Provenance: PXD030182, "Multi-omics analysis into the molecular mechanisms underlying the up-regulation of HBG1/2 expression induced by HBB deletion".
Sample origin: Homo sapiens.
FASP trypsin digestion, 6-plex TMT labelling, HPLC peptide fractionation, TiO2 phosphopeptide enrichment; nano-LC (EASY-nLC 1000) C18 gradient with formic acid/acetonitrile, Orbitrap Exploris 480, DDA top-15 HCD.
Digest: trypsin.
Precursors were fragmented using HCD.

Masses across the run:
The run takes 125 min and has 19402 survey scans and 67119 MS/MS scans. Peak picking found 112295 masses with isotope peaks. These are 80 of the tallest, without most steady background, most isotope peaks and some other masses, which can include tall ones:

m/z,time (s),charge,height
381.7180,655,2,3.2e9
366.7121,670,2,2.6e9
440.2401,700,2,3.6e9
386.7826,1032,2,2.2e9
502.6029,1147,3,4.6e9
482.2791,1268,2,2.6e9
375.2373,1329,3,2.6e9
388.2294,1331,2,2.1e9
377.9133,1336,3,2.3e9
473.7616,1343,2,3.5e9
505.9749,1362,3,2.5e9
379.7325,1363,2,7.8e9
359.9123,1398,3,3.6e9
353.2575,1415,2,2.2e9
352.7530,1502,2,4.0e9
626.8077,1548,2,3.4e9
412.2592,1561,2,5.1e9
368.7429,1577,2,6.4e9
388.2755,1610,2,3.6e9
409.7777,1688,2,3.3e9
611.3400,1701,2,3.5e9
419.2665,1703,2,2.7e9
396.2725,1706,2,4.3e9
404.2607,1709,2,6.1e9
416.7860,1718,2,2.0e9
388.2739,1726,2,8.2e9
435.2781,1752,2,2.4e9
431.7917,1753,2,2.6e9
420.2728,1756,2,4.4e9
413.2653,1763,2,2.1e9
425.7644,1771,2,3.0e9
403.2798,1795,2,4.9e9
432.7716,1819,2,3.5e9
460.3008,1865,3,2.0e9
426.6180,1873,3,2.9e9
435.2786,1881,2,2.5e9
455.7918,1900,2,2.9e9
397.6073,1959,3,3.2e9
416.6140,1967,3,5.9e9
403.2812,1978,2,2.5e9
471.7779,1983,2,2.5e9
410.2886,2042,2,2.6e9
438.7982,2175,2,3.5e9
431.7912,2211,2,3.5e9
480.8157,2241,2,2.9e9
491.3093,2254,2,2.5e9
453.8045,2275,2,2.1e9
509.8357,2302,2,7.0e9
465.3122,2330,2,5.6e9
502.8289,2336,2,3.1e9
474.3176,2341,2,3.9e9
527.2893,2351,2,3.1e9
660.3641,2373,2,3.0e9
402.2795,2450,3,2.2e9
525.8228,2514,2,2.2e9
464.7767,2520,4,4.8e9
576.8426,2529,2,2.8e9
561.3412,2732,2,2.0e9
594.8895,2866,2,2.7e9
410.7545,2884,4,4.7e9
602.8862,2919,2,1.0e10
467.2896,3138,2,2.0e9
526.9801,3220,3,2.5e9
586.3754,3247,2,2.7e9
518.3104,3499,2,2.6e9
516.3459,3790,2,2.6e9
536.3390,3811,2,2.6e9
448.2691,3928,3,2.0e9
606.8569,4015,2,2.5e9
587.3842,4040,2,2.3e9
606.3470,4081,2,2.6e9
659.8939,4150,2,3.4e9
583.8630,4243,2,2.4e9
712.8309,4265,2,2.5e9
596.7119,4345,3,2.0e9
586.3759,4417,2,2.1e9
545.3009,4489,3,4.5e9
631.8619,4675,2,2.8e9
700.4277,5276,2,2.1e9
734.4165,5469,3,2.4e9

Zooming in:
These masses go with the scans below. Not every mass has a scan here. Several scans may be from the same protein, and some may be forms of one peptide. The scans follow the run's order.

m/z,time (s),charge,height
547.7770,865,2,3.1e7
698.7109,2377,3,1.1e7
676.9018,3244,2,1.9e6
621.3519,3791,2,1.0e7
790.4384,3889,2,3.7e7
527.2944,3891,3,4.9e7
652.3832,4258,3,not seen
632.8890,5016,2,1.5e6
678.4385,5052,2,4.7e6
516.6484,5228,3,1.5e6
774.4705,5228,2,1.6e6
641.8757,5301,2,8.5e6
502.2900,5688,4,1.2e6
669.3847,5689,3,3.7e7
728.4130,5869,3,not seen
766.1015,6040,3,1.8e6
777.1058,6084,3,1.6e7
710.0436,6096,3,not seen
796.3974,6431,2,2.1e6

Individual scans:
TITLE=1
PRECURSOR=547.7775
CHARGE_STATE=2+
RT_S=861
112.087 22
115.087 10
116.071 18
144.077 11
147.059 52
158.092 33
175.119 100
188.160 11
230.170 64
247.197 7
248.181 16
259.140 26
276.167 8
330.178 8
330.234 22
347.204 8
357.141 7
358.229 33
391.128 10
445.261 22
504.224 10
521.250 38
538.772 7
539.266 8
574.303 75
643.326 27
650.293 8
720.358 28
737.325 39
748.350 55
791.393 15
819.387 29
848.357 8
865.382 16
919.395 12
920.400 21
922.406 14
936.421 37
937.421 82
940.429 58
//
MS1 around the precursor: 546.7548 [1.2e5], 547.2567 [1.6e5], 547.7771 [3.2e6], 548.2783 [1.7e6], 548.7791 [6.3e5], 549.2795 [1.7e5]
Peak identities: 112.087 is imm R-NH3, 158.092 is y1-NH3, 175.119 is y1, 230.170 is whole tag, 259.140 is y2-NH3, 276.167 is y2, 330.178 is y3-NH3, 330.234 is a1, 347.204 is y3, 358.229 is b1, 391.128 is int SEC[+71.0371], 445.261 is b2, 504.224 is y4-NH3, 521.250 is y4, 538.772 is precursor-H2O^2, 539.266 is precursor-NH3^2, 574.303 is b3, 650.293 is y5, 720.358 is a4, 737.325 is y6, 748.350 is b4, 791.393 is a5, 819.387 is b5
Ranking:
* [+229.1629]-QSEC[+71.0371]ATR: 90%

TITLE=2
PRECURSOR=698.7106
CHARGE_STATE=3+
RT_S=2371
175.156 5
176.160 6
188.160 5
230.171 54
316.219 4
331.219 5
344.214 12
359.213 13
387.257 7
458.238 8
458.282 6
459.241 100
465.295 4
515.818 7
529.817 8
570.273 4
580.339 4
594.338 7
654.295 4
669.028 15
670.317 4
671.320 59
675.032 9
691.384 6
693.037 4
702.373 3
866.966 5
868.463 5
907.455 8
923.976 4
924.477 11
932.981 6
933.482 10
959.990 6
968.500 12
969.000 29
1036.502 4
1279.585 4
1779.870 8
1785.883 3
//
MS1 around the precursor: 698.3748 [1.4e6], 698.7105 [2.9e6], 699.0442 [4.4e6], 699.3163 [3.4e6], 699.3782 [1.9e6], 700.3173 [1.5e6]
Peak identities: 230.171 is whole tag, 331.219 is a1, 359.213 is b1, 458.282 is b2, 465.295 is b4^2, 529.817 is b5^2, 594.338 is b6^2, 691.384 is y4, 693.037 is precursor-NH3^3, 702.373 is b8^2, 868.463 is y11^2, 907.455 is y6, 1036.502 is y7, 1279.585 is y9
Ranking:
* [TMT6plex]-EVK[TMT6plex]NEESEK[TMT6plex]EDA: 99%

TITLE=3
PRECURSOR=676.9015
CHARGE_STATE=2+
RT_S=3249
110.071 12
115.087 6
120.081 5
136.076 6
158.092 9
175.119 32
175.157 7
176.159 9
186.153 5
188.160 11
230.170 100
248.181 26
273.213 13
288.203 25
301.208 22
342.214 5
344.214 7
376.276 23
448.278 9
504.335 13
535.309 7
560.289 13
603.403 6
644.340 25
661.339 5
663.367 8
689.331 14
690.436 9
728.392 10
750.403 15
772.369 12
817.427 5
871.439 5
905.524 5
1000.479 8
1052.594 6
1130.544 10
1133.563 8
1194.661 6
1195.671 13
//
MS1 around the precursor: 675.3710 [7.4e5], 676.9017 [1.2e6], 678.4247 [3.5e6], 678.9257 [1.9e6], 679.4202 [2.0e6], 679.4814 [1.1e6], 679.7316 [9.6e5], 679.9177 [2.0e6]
Peak identities: 120.081 is imm F, 230.170 is whole tag, 273.213 is a1, 301.208 is b1, 376.276 is y1, 448.278 is b2, 504.335 is y2, 535.309 is b3, 603.403 is y3, 663.367 is b4, 690.436 is y4, 750.403 is b5, 905.524 is y6, 1052.594 is y7
Ranking:
* [TMT6plex]-AFSQSVQK[TMT6plex]: 99%

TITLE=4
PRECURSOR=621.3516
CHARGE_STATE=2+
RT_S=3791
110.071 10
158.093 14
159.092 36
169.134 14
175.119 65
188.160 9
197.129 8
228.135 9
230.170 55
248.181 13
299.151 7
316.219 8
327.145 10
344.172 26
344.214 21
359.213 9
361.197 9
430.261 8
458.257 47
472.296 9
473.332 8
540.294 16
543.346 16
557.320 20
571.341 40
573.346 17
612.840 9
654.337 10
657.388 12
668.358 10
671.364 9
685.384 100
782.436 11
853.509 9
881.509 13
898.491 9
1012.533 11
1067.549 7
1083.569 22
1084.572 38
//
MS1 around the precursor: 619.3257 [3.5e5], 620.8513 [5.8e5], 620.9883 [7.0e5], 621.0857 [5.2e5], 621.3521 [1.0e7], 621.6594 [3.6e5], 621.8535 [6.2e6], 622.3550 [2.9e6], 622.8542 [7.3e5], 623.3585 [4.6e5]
Peak identities: 158.093 is y1-NH3, 159.092 is imm W, 169.134 is int PV-CO, 175.119 is y1, 197.129 is int PV, 228.135 is int NL, 230.170 is whole tag, 316.219 is a1, 344.172 is y2-NH3, 344.214 is b1, 361.197 is y2, 430.261 is a2, 458.257 is b2, 540.294 is y4-NH3, 543.346 is a3, 557.320 is y4, 571.341 is b3, 612.840 is precursor-NH3^2, 654.337 is y5-NH3, 657.388 is a4, 668.358 is b4-NH3, 671.364 is y5, 685.384 is b4, 782.436 is b5, 853.509 is a6, 881.509 is b6, 898.491 is y7
Ranking:
* [TMT6plex]-NNLNPVWR: 99%

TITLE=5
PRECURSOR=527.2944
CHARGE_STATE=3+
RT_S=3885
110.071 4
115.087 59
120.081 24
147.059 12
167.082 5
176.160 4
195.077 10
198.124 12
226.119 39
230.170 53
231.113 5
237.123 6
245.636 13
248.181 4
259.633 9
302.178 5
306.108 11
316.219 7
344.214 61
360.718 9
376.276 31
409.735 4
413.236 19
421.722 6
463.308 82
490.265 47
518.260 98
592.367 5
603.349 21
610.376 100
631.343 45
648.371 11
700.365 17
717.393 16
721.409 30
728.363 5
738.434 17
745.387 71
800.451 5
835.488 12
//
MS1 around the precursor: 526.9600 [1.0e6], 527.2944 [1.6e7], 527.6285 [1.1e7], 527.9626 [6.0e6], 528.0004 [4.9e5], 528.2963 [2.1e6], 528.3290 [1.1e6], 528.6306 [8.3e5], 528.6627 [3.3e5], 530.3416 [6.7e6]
Peak identities: 120.081 is imm F, 198.124 is int PQ-CO, 226.119 is int PQ, 230.170 is whole tag, 316.219 is a1, 344.214 is b1, 360.718 is y4-H2O^2, 376.276 is y1, 409.735 is y5-NH3^2, 463.308 is y2, 490.265 is a2, 518.260 is b2, 592.367 is y3-H2O, 603.349 is a3, 610.376 is y3, 631.343 is b3, 717.393 is a4, 721.409 is y4-NH3, 728.363 is b4-NH3, 738.434 is y4, 745.387 is b4, 835.488 is y5
Ranking:
* [+229.1629]-NC[+71.0371]LNPQFSK[+229.1629]: 90%

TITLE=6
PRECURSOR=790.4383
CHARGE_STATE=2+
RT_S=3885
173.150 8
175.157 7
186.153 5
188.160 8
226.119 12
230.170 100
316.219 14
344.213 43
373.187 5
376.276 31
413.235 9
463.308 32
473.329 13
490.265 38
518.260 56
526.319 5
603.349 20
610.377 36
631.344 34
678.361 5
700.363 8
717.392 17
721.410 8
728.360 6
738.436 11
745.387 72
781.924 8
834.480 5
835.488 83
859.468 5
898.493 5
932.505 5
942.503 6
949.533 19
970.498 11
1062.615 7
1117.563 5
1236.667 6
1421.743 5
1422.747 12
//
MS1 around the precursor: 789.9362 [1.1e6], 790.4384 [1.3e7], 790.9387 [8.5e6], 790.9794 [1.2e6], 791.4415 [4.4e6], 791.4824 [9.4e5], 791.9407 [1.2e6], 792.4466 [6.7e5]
The same neutral mass as scan 5, in a different charge state and at about the same time. Recurring here: that scan's b2, b3, b4, y1, y2, y3, y4 and y5.
Peak identities: 226.119 is int PQ, 230.170 is whole tag, 316.219 is a1, 344.213 is b1, 373.187 is int PQF, 376.276 is y1, 463.308 is y2, 490.265 is a2, 518.260 is b2, 603.349 is a3, 610.377 is y3, 631.344 is b3, 717.392 is a4, 721.410 is y4-NH3, 728.360 is b4-NH3, 738.436 is y4, 745.387 is b4, 781.924 is precursor-NH3^2, 835.488 is y5, 932.505 is y6-NH3, 942.503 is a6, 949.533 is y6, 970.498 is b6, 1062.615 is y7, 1117.563 is b7, 1236.667 is y8
Ranking:
* [+229.1629]-NC[+71.0371]LNPQFSK[+229.1629]: 90%

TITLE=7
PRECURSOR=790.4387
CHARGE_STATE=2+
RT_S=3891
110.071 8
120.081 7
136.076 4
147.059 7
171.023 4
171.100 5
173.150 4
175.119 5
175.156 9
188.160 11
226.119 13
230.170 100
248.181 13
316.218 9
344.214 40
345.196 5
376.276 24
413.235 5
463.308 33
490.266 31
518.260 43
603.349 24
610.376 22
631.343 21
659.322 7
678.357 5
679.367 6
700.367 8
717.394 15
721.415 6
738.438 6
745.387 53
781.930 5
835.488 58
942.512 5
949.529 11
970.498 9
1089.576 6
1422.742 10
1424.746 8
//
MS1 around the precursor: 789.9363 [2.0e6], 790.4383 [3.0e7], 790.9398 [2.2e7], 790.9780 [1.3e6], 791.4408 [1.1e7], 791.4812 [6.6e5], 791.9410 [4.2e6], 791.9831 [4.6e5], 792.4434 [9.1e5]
Same precursor as scan 6 and at about the same time. Recurring here: scan 6's b4, b6, y1, y2, y3, y4, y5 and y6.
Peak identities: 120.081 is imm F, 226.119 is int PQ, 230.170 is whole tag, 316.218 is a1, 344.214 is b1, 376.276 is y1, 463.308 is y2, 490.266 is a2, 518.260 is b2, 603.349 is a3, 610.376 is y3, 631.343 is b3, 717.394 is a4, 721.415 is y4-NH3, 738.438 is y4, 745.387 is b4, 781.930 is precursor-NH3^2, 835.488 is y5, 949.529 is y6, 970.498 is b6
Ranking:
* [+229.1629]-NC[+71.0371]LNPQFSK[+229.1629]: 90%

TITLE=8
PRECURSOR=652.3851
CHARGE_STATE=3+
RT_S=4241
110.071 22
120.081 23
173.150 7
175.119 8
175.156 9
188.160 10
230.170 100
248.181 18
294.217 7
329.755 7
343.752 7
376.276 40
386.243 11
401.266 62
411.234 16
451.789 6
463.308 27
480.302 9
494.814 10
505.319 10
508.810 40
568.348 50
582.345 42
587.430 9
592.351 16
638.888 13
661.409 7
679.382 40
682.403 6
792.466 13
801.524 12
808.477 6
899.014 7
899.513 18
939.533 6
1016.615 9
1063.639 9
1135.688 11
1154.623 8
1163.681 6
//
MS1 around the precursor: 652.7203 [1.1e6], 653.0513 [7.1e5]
Peak identities: 120.081 is imm F, 230.170 is whole tag, 294.217 is b1^2, 343.752 is b2^2, 376.276 is y1, 401.266 is b3^2, 451.789 is b4^2, 463.308 is y2, 480.302 is b5^2, 508.810 is b6^2, 582.345 is b7^2, 587.430 is b1, 592.351 is y3, 638.888 is b8^2, 679.382 is y4, 682.403 is b9^2, 792.466 is y5, 801.524 is b3, 939.533 is y6, 1016.615 is b6, 1135.688 is a7, 1154.623 is y9, 1163.681 is b7
Ranking:
* [TMT6plex]-K[TMT6plex]VDTGGFLSESK[TMT6plex]: 99%

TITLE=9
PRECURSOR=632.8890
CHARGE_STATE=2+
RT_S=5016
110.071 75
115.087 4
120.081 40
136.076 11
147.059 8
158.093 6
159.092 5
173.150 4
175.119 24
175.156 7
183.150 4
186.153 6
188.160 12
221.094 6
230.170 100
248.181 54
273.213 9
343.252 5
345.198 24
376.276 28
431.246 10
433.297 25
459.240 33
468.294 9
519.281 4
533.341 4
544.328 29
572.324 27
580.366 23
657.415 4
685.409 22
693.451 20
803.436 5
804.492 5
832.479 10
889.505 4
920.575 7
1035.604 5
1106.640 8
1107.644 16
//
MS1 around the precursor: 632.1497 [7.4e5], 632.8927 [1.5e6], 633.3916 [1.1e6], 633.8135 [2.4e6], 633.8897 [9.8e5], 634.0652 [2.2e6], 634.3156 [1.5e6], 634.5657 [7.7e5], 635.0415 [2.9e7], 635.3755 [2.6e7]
Peak identities: 120.081 is imm F, 230.170 is whole tag, 345.198 is b1, 376.276 is y1, 431.246 is a2, 433.297 is y2, 459.240 is b2, 544.328 is a3, 572.324 is b3, 580.366 is y3, 657.415 is a4, 685.409 is b4, 693.451 is y4, 832.479 is b5, 889.505 is b6, 920.575 is y6
Ranking:
* [TMT6plex]-DNILFGK[TMT6plex]: 99%

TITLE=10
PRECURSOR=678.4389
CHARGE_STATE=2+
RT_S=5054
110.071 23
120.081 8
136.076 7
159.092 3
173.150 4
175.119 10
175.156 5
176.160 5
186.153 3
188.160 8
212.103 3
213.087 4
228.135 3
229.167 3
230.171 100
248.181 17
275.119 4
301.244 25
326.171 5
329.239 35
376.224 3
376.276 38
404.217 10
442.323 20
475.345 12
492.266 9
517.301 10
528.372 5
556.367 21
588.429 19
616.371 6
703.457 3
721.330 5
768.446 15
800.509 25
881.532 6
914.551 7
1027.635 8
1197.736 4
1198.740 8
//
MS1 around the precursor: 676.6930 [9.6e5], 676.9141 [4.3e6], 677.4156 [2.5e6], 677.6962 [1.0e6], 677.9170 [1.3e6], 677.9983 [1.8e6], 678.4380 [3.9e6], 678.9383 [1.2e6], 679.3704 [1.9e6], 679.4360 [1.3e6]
Peak identities: 212.103 is int NP, 213.087 is int PD, 228.135 is int LN, 230.171 is whole tag, 301.244 is a1, 326.171 is int PDL, 329.239 is b1, 376.276 is y1, 442.323 is b2, 475.345 is y2, 528.372 is a3, 556.367 is b3, 588.429 is y3, 703.457 is y4, 768.446 is b5, 800.509 is y5, 881.532 is b6, 914.551 is y6, 1027.635 is y7
Ranking:
* [TMT6plex]-VLNPDLVK[TMT6plex]: 99%

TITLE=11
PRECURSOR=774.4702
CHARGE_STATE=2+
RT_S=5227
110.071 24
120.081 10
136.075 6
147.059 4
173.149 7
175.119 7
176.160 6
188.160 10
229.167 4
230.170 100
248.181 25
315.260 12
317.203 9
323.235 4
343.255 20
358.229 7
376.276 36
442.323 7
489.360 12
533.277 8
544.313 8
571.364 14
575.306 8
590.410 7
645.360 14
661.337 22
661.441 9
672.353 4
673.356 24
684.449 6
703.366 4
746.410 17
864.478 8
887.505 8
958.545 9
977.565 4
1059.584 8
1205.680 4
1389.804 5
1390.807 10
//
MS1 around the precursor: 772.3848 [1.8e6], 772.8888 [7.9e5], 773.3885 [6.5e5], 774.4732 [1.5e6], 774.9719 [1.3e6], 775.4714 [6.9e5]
Peak identities: 230.170 is whole tag, 315.260 is a1, 343.255 is b1, 376.276 is y1, 442.323 is b2, 489.360 is y2, 571.364 is b3, 684.449 is b4, 864.478 is y6, 977.565 is y7, 1205.680 is y9
Ranking:
* [+229.1629]-LVELSGGC[+71.0371]IK[+229.1629]: 90%

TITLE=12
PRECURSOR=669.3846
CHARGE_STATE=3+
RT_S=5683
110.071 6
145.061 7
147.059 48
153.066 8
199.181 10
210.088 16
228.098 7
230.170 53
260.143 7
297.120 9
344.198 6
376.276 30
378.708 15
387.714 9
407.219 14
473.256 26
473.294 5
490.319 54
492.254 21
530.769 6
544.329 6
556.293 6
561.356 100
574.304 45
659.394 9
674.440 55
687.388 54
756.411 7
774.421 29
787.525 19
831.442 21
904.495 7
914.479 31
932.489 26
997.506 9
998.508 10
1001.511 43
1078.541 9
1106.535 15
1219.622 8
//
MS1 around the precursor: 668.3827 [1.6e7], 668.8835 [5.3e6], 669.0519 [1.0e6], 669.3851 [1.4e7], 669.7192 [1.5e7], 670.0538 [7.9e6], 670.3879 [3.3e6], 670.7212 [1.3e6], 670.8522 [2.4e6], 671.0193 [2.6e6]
Peak identities: 145.061 is int SG, 230.170 is whole tag, 376.276 is y1, 473.256 is b3, 473.294 is y2-NH3, 490.319 is y2, 544.329 is y3-NH3, 556.293 is b4-H2O, 561.356 is y3, 574.304 is b4, 659.394 is a5, 674.440 is y4, 687.388 is b5, 756.411 is b6-H2O, 774.421 is b6, 787.525 is y5, 831.442 is b7, 904.495 is a8, 914.479 is b8-H2O, 932.489 is b8, 1078.541 is a9, 1106.535 is b9, 1219.622 is b10
Ranking:
* [+229.1629]-AGDTLSGTC[+71.0371]LLIANK[+229.1629]: 90%

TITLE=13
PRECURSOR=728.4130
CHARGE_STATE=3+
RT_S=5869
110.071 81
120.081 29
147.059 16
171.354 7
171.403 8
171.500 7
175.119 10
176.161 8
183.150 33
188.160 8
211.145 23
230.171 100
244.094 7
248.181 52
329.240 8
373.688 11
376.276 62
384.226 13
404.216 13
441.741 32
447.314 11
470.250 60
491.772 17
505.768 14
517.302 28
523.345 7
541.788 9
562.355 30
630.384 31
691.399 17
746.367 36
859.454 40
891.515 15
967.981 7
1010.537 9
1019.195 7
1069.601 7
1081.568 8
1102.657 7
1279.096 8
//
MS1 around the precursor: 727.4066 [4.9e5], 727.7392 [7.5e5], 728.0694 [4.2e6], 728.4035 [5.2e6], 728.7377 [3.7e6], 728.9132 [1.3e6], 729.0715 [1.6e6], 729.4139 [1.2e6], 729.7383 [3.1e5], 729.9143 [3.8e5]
Peak identities: 110.071 is imm H, 183.150 is int PI-CO, 211.145 is int PI, 230.171 is whole tag, 244.094 is int DGA, 376.276 is y1, 384.226 is b4^2, 404.216 is b1, 441.741 is b5^2, 470.250 is b6^2, 505.768 is b7^2, 517.302 is b2, 562.355 is y2, 630.384 is b3, 691.399 is y3, 891.515 is y5, 1010.537 is b7, 1081.568 is b8
Ranking:
* [+229.1629]-C[+71.0371]LIHDGAAPISLEWK[+229.1629] as its M+1 isotope: 90%

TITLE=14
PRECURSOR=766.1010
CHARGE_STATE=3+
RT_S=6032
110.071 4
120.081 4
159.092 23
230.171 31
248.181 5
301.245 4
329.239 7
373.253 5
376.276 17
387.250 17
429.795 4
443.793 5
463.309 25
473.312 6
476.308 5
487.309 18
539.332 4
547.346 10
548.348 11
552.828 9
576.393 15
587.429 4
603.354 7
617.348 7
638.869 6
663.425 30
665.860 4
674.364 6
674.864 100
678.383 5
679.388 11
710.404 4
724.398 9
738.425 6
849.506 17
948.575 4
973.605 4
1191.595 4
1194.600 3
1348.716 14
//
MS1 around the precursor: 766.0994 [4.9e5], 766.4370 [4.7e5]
Peak identities: 159.092 is imm W, 230.171 is whole tag, 376.276 is y1, 387.250 is b3^2, 443.793 is b4^2, 463.309 is y2, 487.309 is b5^2, 552.828 is b6^2, 576.393 is y3, 587.429 is b1, 617.348 is b7^2, 663.425 is y4, 665.860 is b8-H2O^2, 674.864 is b8^2, 724.398 is b9^2, 849.506 is y5, 948.575 is y6, 973.605 is b5, 1348.716 is b8
Ranking:
* [TMT6plex]-K[TMT6plex]GELSMEDVWSLSK[TMT6plex]: 99%

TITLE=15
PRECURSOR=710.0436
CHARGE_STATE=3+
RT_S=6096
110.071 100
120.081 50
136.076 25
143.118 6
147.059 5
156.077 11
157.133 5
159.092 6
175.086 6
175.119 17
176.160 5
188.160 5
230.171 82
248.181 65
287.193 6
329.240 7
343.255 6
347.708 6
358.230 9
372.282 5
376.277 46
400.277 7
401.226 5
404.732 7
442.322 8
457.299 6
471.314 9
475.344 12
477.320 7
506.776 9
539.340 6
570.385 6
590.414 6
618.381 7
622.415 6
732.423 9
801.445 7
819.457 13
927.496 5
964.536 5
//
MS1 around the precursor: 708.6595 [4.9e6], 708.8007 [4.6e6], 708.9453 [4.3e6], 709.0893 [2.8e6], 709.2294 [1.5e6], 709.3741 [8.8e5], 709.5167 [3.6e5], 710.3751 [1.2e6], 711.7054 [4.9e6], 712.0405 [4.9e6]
Peak identities: no ion series assigned
Ranking: no peptide assigned

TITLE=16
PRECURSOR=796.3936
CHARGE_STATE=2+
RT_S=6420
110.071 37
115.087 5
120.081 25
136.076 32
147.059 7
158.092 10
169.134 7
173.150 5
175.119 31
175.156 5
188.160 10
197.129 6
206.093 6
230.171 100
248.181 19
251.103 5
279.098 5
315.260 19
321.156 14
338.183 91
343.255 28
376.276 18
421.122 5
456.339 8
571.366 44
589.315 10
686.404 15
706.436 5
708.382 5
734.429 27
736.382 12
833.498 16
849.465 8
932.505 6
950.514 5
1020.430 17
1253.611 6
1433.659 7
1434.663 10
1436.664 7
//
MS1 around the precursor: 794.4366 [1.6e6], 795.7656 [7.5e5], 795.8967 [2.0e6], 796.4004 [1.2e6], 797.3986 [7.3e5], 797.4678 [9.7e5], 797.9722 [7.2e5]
Peak identities: 136.076 is imm Y, 158.092 is y1-NH3, 175.119 is y1, 230.171 is whole tag, 251.103 is int DY-CO, 279.098 is int DY, 315.260 is a1, 321.156 is y2-NH3, 338.183 is y2, 343.255 is b1, 421.122 is int MC[+71.0371]D, 456.339 is b2, 571.366 is b3, 706.436 is a4, 734.429 is b4, 833.498 is b5, 1020.430 is y7, 1253.611 is b8
Ranking:
* [+229.1629]-LLDYVMC[+71.0371]DYR as its M+1 isotope: 80%

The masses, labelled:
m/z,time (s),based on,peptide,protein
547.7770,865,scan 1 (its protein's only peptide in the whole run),[+229.1629]-QSEC[+71.0371]ATR,TRAPPC11 (rests on one peptide)
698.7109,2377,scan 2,[TMT6plex]-EVK[TMT6plex]NEESEK[TMT6plex]EDA,MRPL1
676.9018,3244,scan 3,[TMT6plex]-AFSQSVQK[TMT6plex],ABCC5
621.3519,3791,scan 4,[TMT6plex]-NNLNPVWR,CPNE3
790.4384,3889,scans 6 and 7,[+229.1629]-NC[+71.0371]LNPQFSK[+229.1629],CPNE3
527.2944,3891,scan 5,[+229.1629]-NC[+71.0371]LNPQFSK[+229.1629],CPNE3
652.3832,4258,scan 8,[TMT6plex]-K[TMT6plex]VDTGGFLSESK[TMT6plex],MYBL2
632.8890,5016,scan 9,[TMT6plex]-DNILFGK[TMT6plex],ABCC5 (or a close relative)
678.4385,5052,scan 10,[TMT6plex]-VLNPDLVK[TMT6plex],MYBL2
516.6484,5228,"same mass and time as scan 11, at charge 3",[+229.1629]-LVELSGGC[+71.0371]IK[+229.1629],ABCC5
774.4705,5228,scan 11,[+229.1629]-LVELSGGC[+71.0371]IK[+229.1629],ABCC5
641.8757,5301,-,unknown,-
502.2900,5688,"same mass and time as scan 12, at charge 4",[+229.1629]-AGDTLSGTC[+71.0371]LLIANK[+229.1629],CARM1
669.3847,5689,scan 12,[+229.1629]-AGDTLSGTC[+71.0371]LLIANK[+229.1629],CARM1
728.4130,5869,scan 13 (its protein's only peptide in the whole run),[+229.1629]-C[+71.0371]LIHDGAAPISLEWK[+229.1629] as its M+1 isotope,HSPG2 (rests on one peptide)
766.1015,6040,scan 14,[TMT6plex]-K[TMT6plex]GELSMEDVWSLSK[TMT6plex],ABCC5
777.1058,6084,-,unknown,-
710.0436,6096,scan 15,unknown,-
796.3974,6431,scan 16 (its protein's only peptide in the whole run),[+229.1629]-LLDYVMC[+71.0371]DYR as its M+1 isotope (uncertain),"TRAPPC11, if the peptide is right (rests on one peptide)"

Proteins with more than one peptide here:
- Scans 3, 9, 11 and 14: 4 peptides of ATP-binding cassette sub-family C member 5 (ABCC5, O15440). These scans cover residues 125-138, 376-383, 641-647 and 1243-1252 of its 1437 residues. 1 of the peptides could also come from a close relative.
- Scans 4, 5, 6 and 7: 2 peptides of Copine-3 (CPNE3, O75131). These scans cover residues 53-61 and 185-192 of its 537 residues.
- Scans 8 and 10: 2 peptides of Myb-related protein B (MYBL2, P10244). These scans cover residues 76-83 and 183-194 of its 700 residues.